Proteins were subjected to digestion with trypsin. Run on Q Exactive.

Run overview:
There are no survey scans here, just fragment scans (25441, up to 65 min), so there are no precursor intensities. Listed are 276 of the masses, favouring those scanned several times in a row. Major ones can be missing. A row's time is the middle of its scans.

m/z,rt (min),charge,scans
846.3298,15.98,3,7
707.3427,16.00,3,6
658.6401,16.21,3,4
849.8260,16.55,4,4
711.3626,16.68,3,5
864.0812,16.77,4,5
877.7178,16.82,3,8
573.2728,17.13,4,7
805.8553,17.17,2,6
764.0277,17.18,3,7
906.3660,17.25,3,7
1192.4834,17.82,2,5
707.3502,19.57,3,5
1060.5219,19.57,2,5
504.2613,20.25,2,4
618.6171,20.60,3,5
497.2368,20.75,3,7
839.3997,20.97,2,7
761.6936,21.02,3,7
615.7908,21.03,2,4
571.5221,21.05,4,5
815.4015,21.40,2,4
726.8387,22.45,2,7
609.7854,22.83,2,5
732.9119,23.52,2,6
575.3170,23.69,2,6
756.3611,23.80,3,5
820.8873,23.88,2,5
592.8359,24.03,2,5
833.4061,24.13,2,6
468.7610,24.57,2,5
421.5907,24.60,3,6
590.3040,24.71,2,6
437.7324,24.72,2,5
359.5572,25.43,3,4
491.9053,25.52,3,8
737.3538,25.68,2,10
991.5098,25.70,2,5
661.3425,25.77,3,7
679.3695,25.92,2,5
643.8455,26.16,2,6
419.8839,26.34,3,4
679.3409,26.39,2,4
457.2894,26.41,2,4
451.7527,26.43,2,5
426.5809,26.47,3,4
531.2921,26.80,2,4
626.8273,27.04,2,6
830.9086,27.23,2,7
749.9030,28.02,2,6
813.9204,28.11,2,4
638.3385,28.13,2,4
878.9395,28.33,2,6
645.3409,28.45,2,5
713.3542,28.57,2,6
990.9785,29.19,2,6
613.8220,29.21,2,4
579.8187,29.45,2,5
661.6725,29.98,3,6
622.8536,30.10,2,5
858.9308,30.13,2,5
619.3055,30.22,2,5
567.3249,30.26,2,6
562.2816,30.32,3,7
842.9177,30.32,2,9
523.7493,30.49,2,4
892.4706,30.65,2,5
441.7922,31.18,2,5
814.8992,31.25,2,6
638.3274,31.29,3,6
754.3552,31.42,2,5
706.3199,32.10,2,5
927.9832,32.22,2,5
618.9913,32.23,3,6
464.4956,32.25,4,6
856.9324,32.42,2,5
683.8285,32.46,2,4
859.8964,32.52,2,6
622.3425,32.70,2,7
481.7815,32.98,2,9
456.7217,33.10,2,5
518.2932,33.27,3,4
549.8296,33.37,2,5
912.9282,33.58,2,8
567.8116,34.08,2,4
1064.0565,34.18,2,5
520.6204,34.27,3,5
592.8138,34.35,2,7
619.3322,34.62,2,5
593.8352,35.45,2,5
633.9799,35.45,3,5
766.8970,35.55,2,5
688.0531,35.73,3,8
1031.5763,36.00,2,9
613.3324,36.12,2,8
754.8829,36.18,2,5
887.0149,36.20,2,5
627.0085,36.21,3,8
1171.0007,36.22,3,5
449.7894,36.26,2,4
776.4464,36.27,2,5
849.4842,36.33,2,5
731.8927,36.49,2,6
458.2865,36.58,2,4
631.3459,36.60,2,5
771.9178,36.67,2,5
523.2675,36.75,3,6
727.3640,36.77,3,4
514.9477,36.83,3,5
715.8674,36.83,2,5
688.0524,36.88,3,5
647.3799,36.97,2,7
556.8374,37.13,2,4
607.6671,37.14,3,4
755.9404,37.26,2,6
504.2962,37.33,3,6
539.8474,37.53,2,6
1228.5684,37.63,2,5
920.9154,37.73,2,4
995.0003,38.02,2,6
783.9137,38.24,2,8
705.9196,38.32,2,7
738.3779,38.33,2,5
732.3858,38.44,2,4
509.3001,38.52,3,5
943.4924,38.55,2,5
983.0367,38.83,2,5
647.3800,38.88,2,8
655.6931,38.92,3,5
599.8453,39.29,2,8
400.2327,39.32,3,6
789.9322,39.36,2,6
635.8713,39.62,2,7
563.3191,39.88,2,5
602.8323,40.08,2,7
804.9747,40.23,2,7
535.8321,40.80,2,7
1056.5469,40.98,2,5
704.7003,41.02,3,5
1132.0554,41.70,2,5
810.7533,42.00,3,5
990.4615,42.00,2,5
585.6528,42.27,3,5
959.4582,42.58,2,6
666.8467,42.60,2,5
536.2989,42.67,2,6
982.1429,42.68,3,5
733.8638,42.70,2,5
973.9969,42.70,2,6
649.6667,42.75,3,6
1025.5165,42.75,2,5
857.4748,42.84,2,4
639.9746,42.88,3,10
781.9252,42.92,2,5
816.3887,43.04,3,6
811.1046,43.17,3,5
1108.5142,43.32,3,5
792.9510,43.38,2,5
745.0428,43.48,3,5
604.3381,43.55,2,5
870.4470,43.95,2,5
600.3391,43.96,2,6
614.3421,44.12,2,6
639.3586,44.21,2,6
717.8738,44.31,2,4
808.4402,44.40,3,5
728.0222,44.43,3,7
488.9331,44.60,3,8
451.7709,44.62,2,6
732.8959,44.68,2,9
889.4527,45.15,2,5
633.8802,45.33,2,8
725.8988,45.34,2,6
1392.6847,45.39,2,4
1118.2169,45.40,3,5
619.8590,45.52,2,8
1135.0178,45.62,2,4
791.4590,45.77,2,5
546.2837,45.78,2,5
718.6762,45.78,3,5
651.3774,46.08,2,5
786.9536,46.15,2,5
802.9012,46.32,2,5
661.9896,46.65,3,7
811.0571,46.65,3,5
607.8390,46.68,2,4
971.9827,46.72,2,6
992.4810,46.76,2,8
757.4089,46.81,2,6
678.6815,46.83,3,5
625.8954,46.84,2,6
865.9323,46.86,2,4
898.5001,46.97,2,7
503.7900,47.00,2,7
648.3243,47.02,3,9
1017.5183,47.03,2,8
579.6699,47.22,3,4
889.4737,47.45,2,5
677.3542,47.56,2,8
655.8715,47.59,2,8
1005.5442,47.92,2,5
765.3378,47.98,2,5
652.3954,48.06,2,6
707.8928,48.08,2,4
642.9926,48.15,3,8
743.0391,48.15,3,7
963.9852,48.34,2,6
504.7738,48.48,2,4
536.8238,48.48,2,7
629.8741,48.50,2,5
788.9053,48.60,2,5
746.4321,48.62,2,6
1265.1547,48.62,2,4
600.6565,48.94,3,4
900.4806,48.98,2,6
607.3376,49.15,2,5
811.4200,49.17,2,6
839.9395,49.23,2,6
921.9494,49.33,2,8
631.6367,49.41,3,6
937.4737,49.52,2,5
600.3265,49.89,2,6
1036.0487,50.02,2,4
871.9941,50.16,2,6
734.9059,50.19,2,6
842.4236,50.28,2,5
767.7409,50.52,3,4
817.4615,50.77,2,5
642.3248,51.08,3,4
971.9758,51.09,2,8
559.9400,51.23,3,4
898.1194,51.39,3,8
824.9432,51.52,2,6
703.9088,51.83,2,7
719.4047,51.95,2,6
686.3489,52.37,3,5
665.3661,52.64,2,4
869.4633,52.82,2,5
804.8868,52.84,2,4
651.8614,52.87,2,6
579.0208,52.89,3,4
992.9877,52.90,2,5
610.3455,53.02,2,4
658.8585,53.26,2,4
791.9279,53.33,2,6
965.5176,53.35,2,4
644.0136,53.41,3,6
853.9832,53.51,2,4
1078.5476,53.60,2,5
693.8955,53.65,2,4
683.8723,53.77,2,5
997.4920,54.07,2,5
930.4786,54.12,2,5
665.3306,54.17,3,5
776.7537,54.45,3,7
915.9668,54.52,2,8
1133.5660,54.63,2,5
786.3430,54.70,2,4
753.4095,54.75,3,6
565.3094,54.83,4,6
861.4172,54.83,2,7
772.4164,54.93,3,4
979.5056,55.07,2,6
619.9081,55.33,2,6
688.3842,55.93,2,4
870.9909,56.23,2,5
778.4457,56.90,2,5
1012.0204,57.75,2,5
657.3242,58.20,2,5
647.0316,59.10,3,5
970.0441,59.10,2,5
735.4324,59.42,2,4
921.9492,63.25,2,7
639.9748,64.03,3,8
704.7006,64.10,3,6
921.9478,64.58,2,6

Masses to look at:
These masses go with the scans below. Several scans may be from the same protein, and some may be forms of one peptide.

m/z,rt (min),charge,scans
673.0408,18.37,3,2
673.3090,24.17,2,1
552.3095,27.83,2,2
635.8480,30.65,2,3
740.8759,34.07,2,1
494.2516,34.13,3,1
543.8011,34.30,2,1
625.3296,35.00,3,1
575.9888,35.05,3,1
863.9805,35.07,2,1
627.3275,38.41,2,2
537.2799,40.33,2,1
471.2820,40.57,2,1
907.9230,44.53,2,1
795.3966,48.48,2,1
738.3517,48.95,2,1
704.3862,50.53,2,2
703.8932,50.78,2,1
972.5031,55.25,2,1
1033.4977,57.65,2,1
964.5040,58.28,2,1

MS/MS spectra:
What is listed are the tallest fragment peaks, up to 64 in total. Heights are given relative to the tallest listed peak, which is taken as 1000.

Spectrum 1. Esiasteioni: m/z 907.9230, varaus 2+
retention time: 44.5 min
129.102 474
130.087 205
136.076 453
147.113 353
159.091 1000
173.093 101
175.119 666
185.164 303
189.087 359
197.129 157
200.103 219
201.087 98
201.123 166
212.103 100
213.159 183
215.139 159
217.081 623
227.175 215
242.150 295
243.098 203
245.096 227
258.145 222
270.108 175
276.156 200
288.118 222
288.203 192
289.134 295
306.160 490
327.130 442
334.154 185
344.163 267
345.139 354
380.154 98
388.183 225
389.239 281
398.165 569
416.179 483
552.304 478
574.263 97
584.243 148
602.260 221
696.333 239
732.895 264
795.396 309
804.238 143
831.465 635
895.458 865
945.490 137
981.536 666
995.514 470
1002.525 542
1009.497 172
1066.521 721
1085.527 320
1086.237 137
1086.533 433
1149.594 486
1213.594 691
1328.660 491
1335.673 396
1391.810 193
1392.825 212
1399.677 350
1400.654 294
Assigned peaks: 147.113 (y1), 276.156 (y2), 389.239 (y3), 552.304 (y4), 895.458 (y7), 1009.497 (y8), 1066.521 (y9), 1213.594 (y10), 1399.677 (y11), 217.081 (b2), 288.118 (b3), 345.139 (b4), 416.179 (b5), 602.260 (b6), 129.102 (y1-H2O), 130.087 (y1-NH3), 258.145 (y2-H2O), 831.465 (y7-CH4SO), 1002.525 (y9-CH4SO), 1149.594 (y10-CH4SO), 1335.673 (y11-CH4SO), 270.108 (b3-H2O), 327.130 (b4-H2O), 398.165 (b5-H2O), 584.243 (b6-H2O), 189.087 (a2), 388.183 (a5), 574.263 (a6), 173.093 (internal EA-CO), 200.103 (internal AGA), 201.087 (internal EA), 212.103 (internal NP), 245.096 (internal PM(ox)), 306.160 (internal WF-CO), 334.154 (internal WF), 344.163 (internal PM(ox)V), 136.076 (imm. Y), 159.091 (imm. W)
Proposed peptide: SEAGAWFGNPM(ox)VYLEK (confidence 0.99)

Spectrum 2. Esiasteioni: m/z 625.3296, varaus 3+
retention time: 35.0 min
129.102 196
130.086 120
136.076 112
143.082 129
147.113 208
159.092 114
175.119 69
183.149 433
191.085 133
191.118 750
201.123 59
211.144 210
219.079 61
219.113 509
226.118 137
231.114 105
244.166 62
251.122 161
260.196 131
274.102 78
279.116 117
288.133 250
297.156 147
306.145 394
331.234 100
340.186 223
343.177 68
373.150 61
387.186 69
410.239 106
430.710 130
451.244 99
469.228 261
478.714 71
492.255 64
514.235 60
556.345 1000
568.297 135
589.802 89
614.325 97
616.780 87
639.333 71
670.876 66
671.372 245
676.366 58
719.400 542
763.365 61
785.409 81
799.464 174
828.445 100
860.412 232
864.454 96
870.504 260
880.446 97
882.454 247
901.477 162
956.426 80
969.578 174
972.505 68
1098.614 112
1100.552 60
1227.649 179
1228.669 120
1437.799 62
Assigned peaks: 147.113 (y1), 260.196 (y2), 331.234 (y3), 556.345 (y5), 671.372 (y6), 799.464 (y7), 870.504 (y8), 969.578 (y9), 1098.614 (y10), 1227.649 (y11), 614.325 (y11++), 670.876 (y12++), 1437.799 (y13), 719.400 (y13++), 828.445 (y15++), 219.113 (b2), 306.145 (b3), 129.102 (y1-H2O), 130.086 (y1-NH3), 288.133 (b3-H2O), 763.365 (b14-H2O++), 191.118 (a2), 183.149 (internal PI-CO), 191.085 (internal SM-CO), 211.144 (internal PI), 219.079 (internal SM), 226.118 (internal PQ), 297.156 (internal PQA), 340.186 (internal PIE), 410.239 (internal PQAL), 469.228 (internal PIEE), 568.297 (internal PIEEV), 639.333 (internal PIEEVA)
Proposed peptide: FASMPIEEVAKDPQALK (confidence 0.99)

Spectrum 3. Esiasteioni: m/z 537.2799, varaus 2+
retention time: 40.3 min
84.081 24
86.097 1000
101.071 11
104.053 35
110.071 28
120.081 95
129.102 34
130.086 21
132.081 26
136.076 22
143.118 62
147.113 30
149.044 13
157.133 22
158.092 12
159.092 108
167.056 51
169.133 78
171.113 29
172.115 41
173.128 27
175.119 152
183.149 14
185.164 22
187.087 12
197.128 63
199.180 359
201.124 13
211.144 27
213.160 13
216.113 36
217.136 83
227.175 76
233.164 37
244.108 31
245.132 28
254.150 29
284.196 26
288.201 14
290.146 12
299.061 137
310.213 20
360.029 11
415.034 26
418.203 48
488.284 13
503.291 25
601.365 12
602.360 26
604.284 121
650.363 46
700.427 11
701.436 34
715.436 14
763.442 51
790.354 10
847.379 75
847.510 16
Assigned peaks: 175.119 (y1), 290.146 (y2), 418.203 (y3), 604.284 (y4), 790.354 (y5), 847.379 (y6), 227.175 (b2), 284.196 (b3), 158.092 (y1-NH3), 199.180 (a2), 143.118 (internal LG-CO), 171.113 (internal LG), 216.113 (internal GW-CO), 244.108 (internal GW), 86.097 (imm. L/I), 101.071 (imm. Q), 159.092 (imm. W)
Proposed peptide: LLGWWQDR (confidence 0.99)

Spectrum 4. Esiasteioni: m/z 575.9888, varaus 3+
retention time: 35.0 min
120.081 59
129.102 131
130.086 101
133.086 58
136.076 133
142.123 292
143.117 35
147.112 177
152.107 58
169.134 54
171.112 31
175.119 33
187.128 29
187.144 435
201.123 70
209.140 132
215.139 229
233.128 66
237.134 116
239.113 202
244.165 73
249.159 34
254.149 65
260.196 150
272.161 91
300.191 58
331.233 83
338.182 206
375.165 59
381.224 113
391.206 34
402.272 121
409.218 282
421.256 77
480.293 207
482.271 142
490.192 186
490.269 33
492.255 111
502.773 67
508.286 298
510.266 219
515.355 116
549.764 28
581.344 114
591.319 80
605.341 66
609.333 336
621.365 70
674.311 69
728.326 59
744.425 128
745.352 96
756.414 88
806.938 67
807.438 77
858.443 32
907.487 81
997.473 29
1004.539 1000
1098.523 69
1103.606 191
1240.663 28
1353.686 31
Assigned peaks: 147.112 (y1), 260.196 (y2), 331.233 (y3), 402.272 (y4), 515.355 (y5), 744.425 (y7), 907.487 (y8), 1004.539 (y9), 502.773 (y9++), 1103.606 (y10), 1240.663 (y11), 756.414 (y14++), 806.938 (y15++), 215.139 (b2), 272.161 (b3), 129.102 (y1-H2O), 130.086 (y1-NH3), 254.149 (b3-H2O), 605.341 (b6-H2O), 187.144 (a2), 244.165 (a3), 143.117 (internal GI-CO), 171.112 (internal GI), 209.140 (internal HV-CO), 237.134 (internal HV), 239.113 (internal TH), 338.182 (internal THV), 375.165 (internal PYN), 409.218 (internal GITH), 490.192 (internal PYND), 674.311 (internal PYNDLA), 136.076 (imm. Y), 807.438 (y15++ iso1)
Proposed peptide: ITGITHVPYNDLAALK (confidence 0.99)

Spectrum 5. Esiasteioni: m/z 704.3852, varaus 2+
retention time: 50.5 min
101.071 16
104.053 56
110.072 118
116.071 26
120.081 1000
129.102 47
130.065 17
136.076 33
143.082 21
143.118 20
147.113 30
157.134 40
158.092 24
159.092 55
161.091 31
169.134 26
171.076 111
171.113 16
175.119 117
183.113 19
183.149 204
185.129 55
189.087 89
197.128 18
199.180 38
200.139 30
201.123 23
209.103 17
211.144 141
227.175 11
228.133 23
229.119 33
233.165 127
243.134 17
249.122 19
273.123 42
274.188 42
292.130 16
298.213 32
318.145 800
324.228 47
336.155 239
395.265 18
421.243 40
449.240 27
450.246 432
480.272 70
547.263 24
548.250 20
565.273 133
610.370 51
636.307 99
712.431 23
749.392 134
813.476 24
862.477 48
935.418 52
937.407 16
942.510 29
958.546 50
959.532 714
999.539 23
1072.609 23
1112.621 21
Assigned peaks: 175.119 (y1), 450.246 (y4), 565.273 (y5), 636.307 (y6), 749.392 (y7), 862.477 (y8), 959.532 (y9), 480.272 (y9++), 1072.609 (y10), 189.087 (b2), 336.155 (b3), 449.240 (b4), 158.092 (y1-NH3), 548.250 (y5-NH3), 942.510 (y9-NH3), 171.076 (b2-H2O), 318.145 (b3-H2O), 161.091 (a2), 421.243 (a4), 157.134 (internal LA-CO), 183.149 (internal IP-CO), 185.129 (internal LA), 199.180 (internal IL-CO), 211.144 (internal IP), 227.175 (internal IL), 249.122 (internal TF), 298.213 (internal ILA), 324.228 (internal IPI), 395.265 (internal PILA), 120.081 (imm. F)
Proposed peptide: STFIPILAN(deam)GFAR (confidence 0.99)

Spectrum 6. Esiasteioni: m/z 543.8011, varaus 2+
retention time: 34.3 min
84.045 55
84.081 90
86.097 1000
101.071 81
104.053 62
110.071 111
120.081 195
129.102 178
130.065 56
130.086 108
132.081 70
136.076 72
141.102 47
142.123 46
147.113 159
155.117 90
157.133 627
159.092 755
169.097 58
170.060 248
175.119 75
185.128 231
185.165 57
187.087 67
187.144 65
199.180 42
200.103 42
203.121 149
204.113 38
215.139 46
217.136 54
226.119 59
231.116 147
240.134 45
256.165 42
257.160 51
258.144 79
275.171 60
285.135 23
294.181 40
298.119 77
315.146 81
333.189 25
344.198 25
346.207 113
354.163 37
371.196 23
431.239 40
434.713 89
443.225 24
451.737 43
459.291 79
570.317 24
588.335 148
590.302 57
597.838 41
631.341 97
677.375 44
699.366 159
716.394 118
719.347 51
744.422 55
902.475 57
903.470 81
Assigned peaks: 147.113 (y1), 275.171 (y2), 346.207 (y3), 459.291 (y4), 588.335 (y5), 716.394 (y6), 902.475 (y7), 451.737 (y7++), 185.128 (b2), 129.102 (y1-H2O), 130.086 (y1-NH3), 257.160 (y2-H2O), 258.144 (y2-NH3), 699.366 (y6-NH3), 443.225 (y7-NH3++), 157.133 (a2), 200.103 (internal AQ), 315.146 (internal WQ), 84.045 (imm. E-H2O), 84.081 (imm. K-NH3), 86.097 (imm. L/I), 101.071 (imm. Q), 159.092 (imm. W)
Proposed peptide: ALWQELAQK (confidence 0.99)

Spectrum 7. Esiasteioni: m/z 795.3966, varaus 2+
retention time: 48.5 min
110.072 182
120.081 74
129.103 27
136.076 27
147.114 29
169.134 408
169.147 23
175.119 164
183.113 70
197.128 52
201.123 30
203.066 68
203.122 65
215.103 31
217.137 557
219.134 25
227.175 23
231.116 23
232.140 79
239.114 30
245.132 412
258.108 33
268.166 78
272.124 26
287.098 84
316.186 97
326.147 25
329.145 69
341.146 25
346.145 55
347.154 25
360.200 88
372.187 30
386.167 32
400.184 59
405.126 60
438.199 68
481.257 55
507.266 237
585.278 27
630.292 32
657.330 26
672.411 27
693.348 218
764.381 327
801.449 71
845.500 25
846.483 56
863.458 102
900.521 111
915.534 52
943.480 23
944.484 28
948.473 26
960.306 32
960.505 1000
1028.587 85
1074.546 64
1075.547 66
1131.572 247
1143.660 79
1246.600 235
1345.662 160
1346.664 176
Assigned peaks: 175.119 (y1), 232.140 (y2), 360.200 (y3), 507.266 (y4), 693.348 (y5), 764.381 (y6), 863.458 (y7), 960.505 (y8), 1074.546 (y9), 1131.572 (y10), 1246.600 (y11), 1345.662 (y12), 245.132 (b2), 630.292 (b6), 943.480 (y8-NH3), 217.137 (a2), 169.134 (internal PV-CO), 197.128 (internal PV), 203.122 (internal MV-CO), 215.103 (internal VD), 231.116 (internal MV), 268.166 (internal PVA), 272.124 (internal VDG), 287.098 (internal DGN), 346.145 (internal MVD), 386.167 (internal VDGN), 120.081 (imm. F), 1075.547 (y9 iso1), 1346.664 (y12 iso1)
Proposed peptide: IMVDGNPVAWFQGR (confidence 0.99)

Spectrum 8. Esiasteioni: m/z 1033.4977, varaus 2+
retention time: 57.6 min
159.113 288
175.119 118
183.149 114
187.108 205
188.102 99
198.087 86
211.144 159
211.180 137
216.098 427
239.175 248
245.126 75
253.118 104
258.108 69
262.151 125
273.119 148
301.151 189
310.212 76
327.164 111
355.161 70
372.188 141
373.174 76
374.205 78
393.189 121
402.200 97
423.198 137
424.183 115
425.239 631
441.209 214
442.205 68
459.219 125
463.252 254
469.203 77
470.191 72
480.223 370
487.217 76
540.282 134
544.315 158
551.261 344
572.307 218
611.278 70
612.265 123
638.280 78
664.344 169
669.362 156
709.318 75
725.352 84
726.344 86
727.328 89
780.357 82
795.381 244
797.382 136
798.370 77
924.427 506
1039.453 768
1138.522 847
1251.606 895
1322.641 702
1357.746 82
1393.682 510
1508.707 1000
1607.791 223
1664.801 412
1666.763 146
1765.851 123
Assigned peaks: 175.119 (y1), 262.151 (y2), 393.189 (y3), 480.223 (y4), 551.261 (y5), 664.344 (y6), 795.381 (y7), 1607.791 (y15), 1664.801 (y16), 1765.851 (y17), 187.108 (b2), 301.151 (b3), 402.200 (b4), 459.219 (b5), 572.307 (b6), 245.126 (y2-NH3), 441.209 (b5-H2O), 159.113 (a2), 374.205 (a4), 258.108 (internal DAA), 273.119 (internal NTG), 372.188 (internal VNTG)
Proposed peptide: SVNTGLDAALVDDMLASMSR (confidence 0.90); SVNTGLDAAVLDDMLASMSR (confidence 0.05)
The peaks leave doubt about the order of one residue pair.

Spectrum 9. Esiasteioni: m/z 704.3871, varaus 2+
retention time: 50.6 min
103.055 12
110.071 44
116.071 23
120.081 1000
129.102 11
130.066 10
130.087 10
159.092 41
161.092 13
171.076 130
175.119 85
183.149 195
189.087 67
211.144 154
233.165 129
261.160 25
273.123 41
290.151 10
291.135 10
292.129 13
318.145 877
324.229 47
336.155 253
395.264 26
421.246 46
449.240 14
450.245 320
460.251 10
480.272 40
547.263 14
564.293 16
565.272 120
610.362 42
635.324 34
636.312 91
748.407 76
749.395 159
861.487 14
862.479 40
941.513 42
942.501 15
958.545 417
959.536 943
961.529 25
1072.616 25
The same precursor as scan 5 and at about the same time. Recurring here: that scan's y4, y5, y6, y7, y8, y9, y9++ and y10.
Assigned peaks: 175.119 (y1), 450.245 (y4), 565.272 (y5), 636.312 (y6), 749.395 (y7), 862.479 (y8), 959.536 (y9), 480.272 (y9++), 1072.616 (y10), 189.087 (b2), 336.155 (b3), 449.240 (b4), 942.501 (y9-NH3), 171.076 (b2-H2O), 318.145 (b3-H2O), 161.092 (a2), 421.246 (a4), 183.149 (internal IP-CO), 211.144 (internal IP), 233.165 (internal FI-CO), 261.160 (internal FI), 324.229 (internal IPI), 395.264 (internal PILA), 120.081 (imm. F)
Proposed peptide: STFIPILAN(deam)GFAR (confidence 0.98)

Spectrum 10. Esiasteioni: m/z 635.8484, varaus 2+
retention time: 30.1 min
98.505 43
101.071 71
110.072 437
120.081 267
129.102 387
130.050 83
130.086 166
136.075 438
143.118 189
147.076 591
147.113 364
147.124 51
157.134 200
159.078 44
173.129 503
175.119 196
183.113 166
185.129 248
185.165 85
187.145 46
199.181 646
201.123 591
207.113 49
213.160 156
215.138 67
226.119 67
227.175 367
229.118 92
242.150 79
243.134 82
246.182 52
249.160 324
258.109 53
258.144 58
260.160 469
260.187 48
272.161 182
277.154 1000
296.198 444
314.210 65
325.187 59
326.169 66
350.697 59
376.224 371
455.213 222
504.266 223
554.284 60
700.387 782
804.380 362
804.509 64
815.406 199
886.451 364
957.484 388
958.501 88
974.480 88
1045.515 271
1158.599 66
Assigned peaks: 147.113 (y1), 246.182 (y2), 504.266 (y4), 700.387 (y6), 350.697 (y6++), 886.451 (y8), 957.484 (y9), 201.123 (b2), 314.210 (b3), 129.102 (y1-H2O), 130.086 (y1-NH3), 183.113 (b2-H2O), 296.198 (b3-H2O), 173.129 (a2), 258.109 (internal AAD), 272.161 (internal SLA), 326.169 (internal PVE), 455.213 (internal PVEE), 554.284 (internal PVEEV)
Proposed peptide: ISLAADPVEEVK (confidence 0.99)

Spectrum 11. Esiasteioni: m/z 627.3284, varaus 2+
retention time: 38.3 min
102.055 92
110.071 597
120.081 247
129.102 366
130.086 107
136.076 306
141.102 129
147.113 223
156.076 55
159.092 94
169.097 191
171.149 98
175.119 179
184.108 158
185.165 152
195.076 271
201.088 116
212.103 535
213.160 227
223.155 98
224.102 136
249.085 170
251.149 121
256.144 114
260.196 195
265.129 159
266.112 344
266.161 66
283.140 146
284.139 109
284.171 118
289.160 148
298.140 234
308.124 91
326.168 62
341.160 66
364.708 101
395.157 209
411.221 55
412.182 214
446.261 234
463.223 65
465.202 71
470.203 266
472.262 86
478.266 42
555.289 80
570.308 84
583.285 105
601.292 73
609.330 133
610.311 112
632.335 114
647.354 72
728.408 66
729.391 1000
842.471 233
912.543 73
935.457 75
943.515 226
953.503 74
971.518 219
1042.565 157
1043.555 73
Assigned peaks: 147.113 (y1), 260.196 (y2), 446.261 (y4), 632.335 (y5), 729.391 (y6), 842.471 (y7), 971.518 (y8), 570.308 (y10++), 212.103 (b2), 283.140 (b3), 412.182 (b4), 129.102 (y1-H2O), 130.086 (y1-NH3), 953.503 (y8-H2O), 195.076 (b2-NH3), 265.129 (b3-H2O), 266.112 (b3-NH3), 395.157 (b4-NH3), 184.108 (a2), 141.102 (internal PA-CO), 169.097 (internal PA), 201.088 (internal AE), 256.144 (internal PW-CO), 284.139 (internal PW), 298.140 (internal PAE), 341.160 (internal PWG), 411.221 (internal PAEL), 470.203 (internal PWGE), 583.285 (internal PWGEL), 102.055 (imm. E), 159.092 (imm. W)
Proposed peptide: NPAELPWGELK (confidence 0.99)

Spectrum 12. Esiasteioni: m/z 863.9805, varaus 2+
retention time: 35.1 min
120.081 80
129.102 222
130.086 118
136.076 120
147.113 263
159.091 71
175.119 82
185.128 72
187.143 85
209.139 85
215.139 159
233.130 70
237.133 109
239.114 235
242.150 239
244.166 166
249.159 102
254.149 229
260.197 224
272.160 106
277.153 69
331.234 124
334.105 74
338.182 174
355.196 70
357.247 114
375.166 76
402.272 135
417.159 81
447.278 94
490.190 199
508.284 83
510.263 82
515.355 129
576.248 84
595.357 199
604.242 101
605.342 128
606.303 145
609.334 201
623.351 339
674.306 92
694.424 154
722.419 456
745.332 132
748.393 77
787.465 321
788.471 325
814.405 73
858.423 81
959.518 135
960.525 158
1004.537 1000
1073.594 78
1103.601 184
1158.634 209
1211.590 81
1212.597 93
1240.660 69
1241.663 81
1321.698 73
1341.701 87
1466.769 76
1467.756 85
Assigned peaks: 147.113 (y1), 260.197 (y2), 331.234 (y3), 402.272 (y4), 515.355 (y5), 1004.537 (y9), 1103.601 (y10), 1240.660 (y11), 1341.701 (y12), 215.139 (b2), 272.160 (b3), 623.351 (b6), 722.419 (b7), 1211.590 (b11), 606.303 (b11++), 1466.769 (b14), 129.102 (y1-H2O), 130.086 (y1-NH3), 254.149 (b3-H2O), 605.342 (b6-H2O), 187.143 (a2), 244.166 (a3), 595.357 (a6), 694.424 (a7), 185.128 (internal LA), 209.139 (internal HV-CO), 237.133 (internal HV), 239.114 (internal TH), 338.182 (internal THV), 375.166 (internal PYN), 490.190 (internal PYND), 136.076 (imm. Y), 1212.597 (b11 iso1), 1241.663 (y11 iso1)
Proposed peptide: ITGITHVPYNDLAALK via the M+1 peak (confidence 0.99)

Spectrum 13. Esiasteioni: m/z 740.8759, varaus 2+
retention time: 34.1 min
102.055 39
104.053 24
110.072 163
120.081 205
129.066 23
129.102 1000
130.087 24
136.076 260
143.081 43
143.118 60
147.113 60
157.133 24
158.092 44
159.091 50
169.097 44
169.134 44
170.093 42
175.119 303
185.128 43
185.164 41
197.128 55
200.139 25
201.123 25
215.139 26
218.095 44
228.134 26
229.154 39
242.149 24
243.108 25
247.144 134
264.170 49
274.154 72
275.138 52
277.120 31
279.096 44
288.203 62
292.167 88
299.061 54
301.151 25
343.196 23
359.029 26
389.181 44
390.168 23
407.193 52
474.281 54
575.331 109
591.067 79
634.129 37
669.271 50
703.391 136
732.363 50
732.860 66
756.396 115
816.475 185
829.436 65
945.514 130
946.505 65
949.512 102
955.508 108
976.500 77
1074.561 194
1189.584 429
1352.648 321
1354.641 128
Assigned peaks: 175.119 (y1), 288.203 (y2), 474.281 (y3), 575.331 (y4), 703.391 (y5), 816.475 (y6), 945.514 (y7), 1074.561 (y8), 1189.584 (y9), 1352.648 (y10), 292.167 (b2), 407.193 (b3), 158.092 (y1-NH3), 343.196 (y5-H2O++), 274.154 (b2-H2O), 275.138 (b2-NH3), 389.181 (b3-H2O), 390.168 (b3-NH3), 264.170 (a2), 732.363 (p-NH3++), 242.149 (internal LQ), 279.096 (internal YD), 102.055 (imm. E), 136.076 (imm. Y), 159.091 (imm. W), 732.860 (p-NH3++ iso1)
Proposed peptide: KYDEELQTWLR (confidence 0.99)

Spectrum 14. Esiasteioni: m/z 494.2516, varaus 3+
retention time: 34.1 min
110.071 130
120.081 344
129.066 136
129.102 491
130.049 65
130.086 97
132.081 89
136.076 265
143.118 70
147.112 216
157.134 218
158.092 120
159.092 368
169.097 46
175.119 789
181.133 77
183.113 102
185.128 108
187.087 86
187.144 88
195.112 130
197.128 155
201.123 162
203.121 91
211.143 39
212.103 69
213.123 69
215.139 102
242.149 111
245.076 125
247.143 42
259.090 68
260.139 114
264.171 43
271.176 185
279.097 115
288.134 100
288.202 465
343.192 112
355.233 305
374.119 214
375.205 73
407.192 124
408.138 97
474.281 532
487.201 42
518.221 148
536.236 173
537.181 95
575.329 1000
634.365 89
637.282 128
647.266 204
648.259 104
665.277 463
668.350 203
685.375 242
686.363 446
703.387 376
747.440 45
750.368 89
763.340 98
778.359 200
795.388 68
Same neutral mass as scan 13, at another charge and at about the same time. Shared peaks include scan 13's b3, y1, y2, y3, y4 and y5.
Assigned peaks: 175.119 (y1), 288.202 (y2), 474.281 (y3), 575.329 (y4), 703.387 (y5), 407.192 (b3), 536.236 (b4), 665.277 (b5), 778.359 (b6), 158.092 (y1-NH3), 271.176 (y2-NH3), 685.375 (y5-H2O), 686.363 (y5-NH3), 343.192 (y5-H2O++), 518.221 (b4-H2O), 647.266 (b5-H2O), 264.171 (a2), 637.282 (a5), 750.368 (a6), 242.149 (internal LQ), 245.076 (internal DE), 259.090 (internal EE), 260.139 (internal TW-CO), 279.097 (internal YD), 288.134 (internal TW), 374.119 (internal DEE), 408.138 (internal YDE), 487.201 (internal DEEL), 537.181 (internal YDEE), 136.076 (imm. Y), 159.092 (imm. W)
Proposed peptide: KYDEELQTWLR (confidence 0.99)

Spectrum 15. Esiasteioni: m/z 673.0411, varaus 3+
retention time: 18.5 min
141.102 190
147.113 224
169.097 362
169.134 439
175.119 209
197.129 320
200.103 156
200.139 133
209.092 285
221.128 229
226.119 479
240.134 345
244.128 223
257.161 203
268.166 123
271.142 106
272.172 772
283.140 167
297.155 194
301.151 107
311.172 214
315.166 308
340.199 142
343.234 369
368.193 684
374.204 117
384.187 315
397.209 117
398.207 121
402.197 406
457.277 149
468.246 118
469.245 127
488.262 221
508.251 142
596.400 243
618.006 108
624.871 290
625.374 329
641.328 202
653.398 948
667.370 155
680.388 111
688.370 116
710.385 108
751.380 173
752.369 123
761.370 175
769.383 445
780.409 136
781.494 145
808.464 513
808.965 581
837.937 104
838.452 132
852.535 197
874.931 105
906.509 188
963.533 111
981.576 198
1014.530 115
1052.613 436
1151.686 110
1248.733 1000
Assigned peaks: 175.119 (y1), 272.172 (y2), 769.383 (y7), 469.245 (y9++), 1151.686 (b11), 1248.733 (b12), 751.380 (y7-H2O), 752.369 (y7-NH3), 667.370 (p-NH3+++)
Proposed peptide: IADEALQLLLAPNTPQGPR (confidence 0.50); LTIEPRQAARM(ox)ILTMTR (confidence 0.10); another sequence or form (confidence 0.40)
More than one sequence is compatible with the scan.

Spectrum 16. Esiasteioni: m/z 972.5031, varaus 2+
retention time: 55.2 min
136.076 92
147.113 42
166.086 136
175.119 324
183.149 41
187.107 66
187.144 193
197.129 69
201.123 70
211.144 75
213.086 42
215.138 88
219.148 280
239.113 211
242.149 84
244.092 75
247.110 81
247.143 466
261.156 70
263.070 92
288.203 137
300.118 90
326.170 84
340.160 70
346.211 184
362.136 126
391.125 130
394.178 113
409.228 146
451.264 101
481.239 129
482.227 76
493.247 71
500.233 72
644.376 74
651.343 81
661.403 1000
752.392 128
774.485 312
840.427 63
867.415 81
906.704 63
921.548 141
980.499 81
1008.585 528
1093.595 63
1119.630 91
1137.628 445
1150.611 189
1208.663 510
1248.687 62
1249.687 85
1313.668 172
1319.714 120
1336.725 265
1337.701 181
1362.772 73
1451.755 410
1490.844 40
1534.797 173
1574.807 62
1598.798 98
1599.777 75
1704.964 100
Assigned peaks: 175.119 (y1), 288.203 (y2), 451.264 (y3), 661.403 (y5), 774.485 (y6), 921.548 (y7), 1008.585 (y8), 1137.628 (y9), 1208.663 (y10), 1336.725 (y11), 1451.755 (y12), 1598.798 (y13), 247.143 (b2), 346.211 (b3), 493.247 (b4), 644.376 (y5-NH3), 840.427 (y14-H2O++), 219.148 (a2), 183.149 (internal LP-CO), 211.144 (internal LP), 244.092 (internal DQ), 247.110 (internal VM(ox)), 263.070 (internal M(ox)D), 362.136 (internal VM(ox)D), 391.125 (internal M(ox)DQ), 394.178 (internal FVM(ox)), 136.076 (imm. Y)
Proposed peptide: VFVM(ox)DQAESFLPLYLR (confidence 0.99)

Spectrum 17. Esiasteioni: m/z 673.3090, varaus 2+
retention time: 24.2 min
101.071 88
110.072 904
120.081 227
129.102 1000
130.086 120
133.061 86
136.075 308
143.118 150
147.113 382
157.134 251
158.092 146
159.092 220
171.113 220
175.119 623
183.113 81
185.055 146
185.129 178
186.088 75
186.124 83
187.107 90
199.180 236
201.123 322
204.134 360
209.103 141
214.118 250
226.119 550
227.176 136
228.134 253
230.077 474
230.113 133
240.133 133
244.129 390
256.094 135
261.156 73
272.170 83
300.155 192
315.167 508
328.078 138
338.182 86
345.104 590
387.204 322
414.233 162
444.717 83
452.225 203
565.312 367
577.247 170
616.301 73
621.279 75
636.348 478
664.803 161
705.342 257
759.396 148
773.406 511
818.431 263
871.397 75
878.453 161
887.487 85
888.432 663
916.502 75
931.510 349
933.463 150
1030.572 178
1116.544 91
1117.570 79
Assigned peaks: 175.119 (y1), 338.182 (y2), 452.225 (y3), 565.312 (y4), 636.348 (y5), 773.406 (y6), 387.204 (y6++), 888.432 (y7), 444.717 (y7++), 1116.544 (y9), 230.077 (b2), 345.104 (b3), 158.092 (y1-NH3), 871.397 (y7-NH3), 328.078 (b3-NH3), 577.247 (b10-H2O++), 664.803 (p-NH3++), 157.134 (internal AL-CO), 185.129 (internal AL), 209.103 (internal HA), 228.134 (internal LN), 110.072 (imm. H), 136.075 (imm. Y)
Proposed peptide: DNDIDHALNYR (confidence 0.99)
Further peaks fit a co-eluting peptide: GSVAVLIKDEEGK (2+, m/z 672.87): 147.113 (y1), 204.134 (y2), 244.129 (b3), 315.167 (b4), 414.233 (b5), 705.342 (y6), 818.431 (y7), 931.510 (y8), 1030.572 (y9)

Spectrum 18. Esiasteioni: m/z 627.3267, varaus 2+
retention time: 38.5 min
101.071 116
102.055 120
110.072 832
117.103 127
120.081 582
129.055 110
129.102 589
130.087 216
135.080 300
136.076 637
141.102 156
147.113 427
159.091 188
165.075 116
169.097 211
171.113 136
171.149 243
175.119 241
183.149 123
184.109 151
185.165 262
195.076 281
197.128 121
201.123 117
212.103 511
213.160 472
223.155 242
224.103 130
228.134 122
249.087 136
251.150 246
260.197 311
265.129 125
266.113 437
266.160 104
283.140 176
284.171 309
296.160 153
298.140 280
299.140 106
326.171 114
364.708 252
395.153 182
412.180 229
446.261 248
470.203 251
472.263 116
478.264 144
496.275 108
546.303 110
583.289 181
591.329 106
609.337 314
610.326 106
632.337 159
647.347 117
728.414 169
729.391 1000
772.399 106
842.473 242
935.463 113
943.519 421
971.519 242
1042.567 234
The same precursor as scan 11 and at about the same time. The peaks in common include that scan's b4, y1, y2, y4, y5, y6, y7 and y8.
Assigned peaks: 147.113 (y1), 260.197 (y2), 446.261 (y4), 632.337 (y5), 729.391 (y6), 842.473 (y7), 971.519 (y8), 212.103 (b2), 283.140 (b3), 412.180 (b4), 129.102 (y1-H2O), 130.087 (y1-NH3), 195.076 (b2-NH3), 265.129 (b3-H2O), 266.113 (b3-NH3), 395.153 (b4-NH3), 184.109 (a2), 298.140 (internal PAE), 470.203 (internal PWGE), 583.289 (internal PWGEL), 102.055 (imm. E), 159.091 (imm. W)
Proposed peptide: NPAELPWGELK (confidence 0.90)

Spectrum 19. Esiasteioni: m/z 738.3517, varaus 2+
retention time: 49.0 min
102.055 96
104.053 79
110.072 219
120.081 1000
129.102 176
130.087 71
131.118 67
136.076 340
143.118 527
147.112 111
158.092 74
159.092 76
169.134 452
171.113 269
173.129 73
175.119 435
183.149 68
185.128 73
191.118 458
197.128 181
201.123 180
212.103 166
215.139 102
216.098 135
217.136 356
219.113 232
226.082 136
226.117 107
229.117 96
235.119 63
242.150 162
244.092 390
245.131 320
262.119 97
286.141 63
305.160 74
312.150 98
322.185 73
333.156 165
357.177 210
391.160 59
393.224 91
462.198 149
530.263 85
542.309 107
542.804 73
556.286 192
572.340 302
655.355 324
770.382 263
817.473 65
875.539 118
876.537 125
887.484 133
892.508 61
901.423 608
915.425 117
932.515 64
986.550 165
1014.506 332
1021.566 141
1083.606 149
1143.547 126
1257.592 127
Assigned peaks: 175.119 (y1), 322.185 (y2), 393.224 (y3), 556.286 (y4), 655.355 (y5), 770.382 (y6), 901.423 (y7), 1014.506 (y8), 1143.547 (y9), 1257.592 (y10), 219.113 (b2), 333.156 (b3), 462.198 (b4), 158.092 (y1-NH3), 191.118 (a2), 305.160 (a3), 216.098 (internal NE-CO), 217.136 (internal IM-CO), 226.082 (internal NE-H2O), 244.092 (internal NE), 245.131 (internal IM), 262.119 (internal FN), 357.177 (internal NEI), 391.160 (internal FNE), 102.055 (imm. E), 104.053 (imm. M), 120.081 (imm. F), 136.076 (imm. Y)
Proposed peptide: AFNEIMDVYAFR (confidence 0.99)

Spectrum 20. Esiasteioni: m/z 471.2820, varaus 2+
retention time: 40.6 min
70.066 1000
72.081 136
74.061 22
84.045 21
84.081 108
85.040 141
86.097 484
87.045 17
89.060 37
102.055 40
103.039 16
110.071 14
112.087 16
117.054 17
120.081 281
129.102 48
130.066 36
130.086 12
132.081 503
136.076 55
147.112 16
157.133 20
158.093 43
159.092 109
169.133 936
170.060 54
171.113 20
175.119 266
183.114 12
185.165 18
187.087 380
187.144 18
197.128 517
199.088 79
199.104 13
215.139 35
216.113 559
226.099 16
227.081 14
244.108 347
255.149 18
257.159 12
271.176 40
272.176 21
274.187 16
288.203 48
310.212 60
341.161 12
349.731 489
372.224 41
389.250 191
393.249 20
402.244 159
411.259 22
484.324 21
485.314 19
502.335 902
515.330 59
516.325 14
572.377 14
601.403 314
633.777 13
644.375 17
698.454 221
Assigned peaks: 175.119 (y1), 288.203 (y2), 389.250 (y3), 502.335 (y4), 601.403 (y5), 698.454 (y6), 349.731 (y6++), 244.108 (b2), 341.161 (b3), 158.093 (y1-NH3), 271.176 (y2-NH3), 372.224 (y3-NH3), 484.324 (y4-H2O), 226.099 (b2-H2O), 216.113 (a2), 169.133 (internal PV-CO), 187.144 (internal IT-CO), 197.128 (internal PV), 215.139 (internal IT), 310.212 (internal PVI), 411.259 (internal PVIT), 70.066 (imm. P), 72.081 (imm. V), 74.061 (imm. T), 86.097 (imm. L/I), 112.087 (imm. R-NH3), 159.092 (imm. W)
Proposed peptide: GWPVITLR (confidence 0.99)

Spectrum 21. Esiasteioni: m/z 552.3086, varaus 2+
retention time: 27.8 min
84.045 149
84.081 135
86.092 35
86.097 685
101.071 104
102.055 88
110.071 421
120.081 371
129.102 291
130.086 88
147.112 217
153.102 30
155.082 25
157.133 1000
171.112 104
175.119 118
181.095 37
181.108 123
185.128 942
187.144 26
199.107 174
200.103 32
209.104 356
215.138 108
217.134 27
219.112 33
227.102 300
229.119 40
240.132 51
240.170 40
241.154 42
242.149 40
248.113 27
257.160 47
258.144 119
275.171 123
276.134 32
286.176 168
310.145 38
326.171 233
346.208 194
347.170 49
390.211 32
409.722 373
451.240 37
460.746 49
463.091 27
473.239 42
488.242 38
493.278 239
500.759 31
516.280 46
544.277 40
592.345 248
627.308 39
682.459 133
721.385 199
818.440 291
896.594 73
Assigned peaks: 147.112 (y1), 275.171 (y2), 346.208 (y3), 493.278 (y4), 592.345 (y5), 721.385 (y6), 818.440 (y7), 409.722 (y7++), 185.128 (b2), 286.176 (b3), 129.102 (y1-H2O), 130.086 (y1-NH3), 257.160 (y2-H2O), 258.144 (y2-NH3), 451.240 (y8-H2O++), 157.133 (a2), 171.112 (internal TP-CO), 187.144 (internal LT-CO), 199.107 (internal TP), 200.103 (internal AQ), 215.138 (internal LT), 219.112 (internal FA), 227.102 (internal PE), 229.119 (internal EV), 326.171 (internal PEV), 347.170 (internal FAQ), 473.239 (internal PEVF), 544.277 (internal PEVFA), 84.045 (imm. E-H2O), 84.081 (imm. K-NH3), 86.097 (imm. L/I), 101.071 (imm. Q), 102.055 (imm. E), 120.081 (imm. F)
Proposed peptide: ALTPEVFAQK (confidence 0.99)

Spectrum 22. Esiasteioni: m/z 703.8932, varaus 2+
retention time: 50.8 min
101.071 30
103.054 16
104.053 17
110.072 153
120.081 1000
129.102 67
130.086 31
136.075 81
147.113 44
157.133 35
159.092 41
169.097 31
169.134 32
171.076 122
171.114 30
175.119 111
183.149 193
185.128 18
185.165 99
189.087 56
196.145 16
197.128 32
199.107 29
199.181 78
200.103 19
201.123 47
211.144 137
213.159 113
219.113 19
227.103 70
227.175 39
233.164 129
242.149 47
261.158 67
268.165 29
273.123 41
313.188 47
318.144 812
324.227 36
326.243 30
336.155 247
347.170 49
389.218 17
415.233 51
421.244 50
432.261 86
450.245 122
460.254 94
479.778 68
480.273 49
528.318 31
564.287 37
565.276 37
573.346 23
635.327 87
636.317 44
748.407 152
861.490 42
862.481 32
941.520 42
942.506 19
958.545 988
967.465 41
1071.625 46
Compared with scan 5, the neutral mass is about 0.98 Da lighter. Shared peaks include that scan's b2, b3, y1 and y4. Moved by the same mass: scan 5's y5 to 564.287, y6 to 635.327, y7 to 748.407, y8 to 861.490, y9 to 958.545.
Assigned peaks: 175.119 (y1), 450.245 (y4), 564.287 (y5), 635.327 (y6), 748.407 (y7), 861.490 (y8), 958.545 (y9), 479.778 (y9++), 1071.625 (y10), 189.087 (b2), 336.155 (b3), 941.520 (y9-NH3), 171.076 (b2-H2O), 318.144 (b3-H2O), 157.133 (internal LA-CO), 183.149 (internal IP-CO), 185.128 (internal LA), 199.181 (internal IL-CO), 211.144 (internal IP), 219.113 (internal FA), 227.175 (internal IL), 233.164 (internal FI-CO), 261.158 (internal FI), 324.227 (internal IPI), 120.081 (imm. F)
Proposed peptide: STFIPILANGFAR (confidence 0.99)

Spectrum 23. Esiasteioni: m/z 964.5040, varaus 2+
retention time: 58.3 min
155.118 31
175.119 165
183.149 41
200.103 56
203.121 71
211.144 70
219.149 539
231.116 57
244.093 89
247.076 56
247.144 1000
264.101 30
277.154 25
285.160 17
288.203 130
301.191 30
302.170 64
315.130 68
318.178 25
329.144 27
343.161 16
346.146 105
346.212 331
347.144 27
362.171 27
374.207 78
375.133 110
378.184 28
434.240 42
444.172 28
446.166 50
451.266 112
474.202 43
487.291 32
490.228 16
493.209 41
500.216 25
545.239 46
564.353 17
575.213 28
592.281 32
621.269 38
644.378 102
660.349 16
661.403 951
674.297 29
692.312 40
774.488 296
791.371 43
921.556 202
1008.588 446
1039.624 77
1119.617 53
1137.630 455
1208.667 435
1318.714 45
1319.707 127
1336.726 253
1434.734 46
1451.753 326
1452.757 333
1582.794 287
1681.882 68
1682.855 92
Relative to scan 16, this peptide measures about 16.00 Da lighter. The peaks in common include that scan's y5, y6, y7, y8, y9, y10, y11 and y12. Shifted by that mass: scan 16's y13 to 1582.794.
Assigned peaks: 175.119 (y1), 288.203 (y2), 451.266 (y3), 564.353 (y4), 661.403 (y5), 774.488 (y6), 921.556 (y7), 1008.588 (y8), 1137.630 (y9), 1208.667 (y10), 1336.726 (y11), 1451.753 (y12), 1582.794 (y13), 247.144 (b2), 346.212 (b3), 592.281 (b5), 791.371 (b7), 434.240 (y3-NH3), 644.378 (y5-NH3), 1119.617 (y9-H2O), 1318.714 (y11-H2O), 1319.707 (y11-NH3), 660.349 (y11-NH3++), 1434.734 (y12-NH3), 219.149 (a2), 183.149 (internal LP-CO), 200.103 (internal QA), 203.121 (internal VM-CO), 211.144 (internal LP), 231.116 (internal VM), 244.093 (internal DQ), 247.076 (internal MD), 277.154 (internal LY), 315.130 (internal DQA), 329.144 (internal QAE), 346.146 (internal VMD), 374.207 (internal PLY), 375.133 (internal MDQ), 378.184 (internal FVM), 444.172 (internal DQAE), 474.202 (internal VMDQ), 487.291 (internal LPLY), 493.209 (internal FVMD), 1452.757 (y12 iso1)
Proposed peptide: VFVMDQAESFLPLYLR (confidence 0.99)

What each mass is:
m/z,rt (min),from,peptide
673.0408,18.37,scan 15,IADEALQLLLAPNTPQGPR (only a guess)
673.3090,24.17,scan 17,DNDIDHALNYR
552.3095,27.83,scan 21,ALTPEVFAQK
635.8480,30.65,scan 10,ISLAADPVEEVK
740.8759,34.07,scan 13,KYDEELQTWLR
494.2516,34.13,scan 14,KYDEELQTWLR
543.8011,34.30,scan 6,ALWQELAQK
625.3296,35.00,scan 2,FASMPIEEVAKDPQALK
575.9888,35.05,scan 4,ITGITHVPYNDLAALK
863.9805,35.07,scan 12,ITGITHVPYNDLAALK via the M+1 peak
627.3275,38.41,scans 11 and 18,NPAELPWGELK
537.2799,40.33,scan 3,LLGWWQDR
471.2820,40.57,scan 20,GWPVITLR
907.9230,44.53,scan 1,SEAGAWFGNPM(ox)VYLEK
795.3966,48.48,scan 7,IMVDGNPVAWFQGR
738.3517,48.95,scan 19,AFNEIMDVYAFR
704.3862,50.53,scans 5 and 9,STFIPILAN(deam)GFAR
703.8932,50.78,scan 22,STFIPILANGFAR
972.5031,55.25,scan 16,VFVM(ox)DQAESFLPLYLR
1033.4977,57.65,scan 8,SVNTGLDAALVDDMLASMSR
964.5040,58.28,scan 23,VFVMDQAESFLPLYLR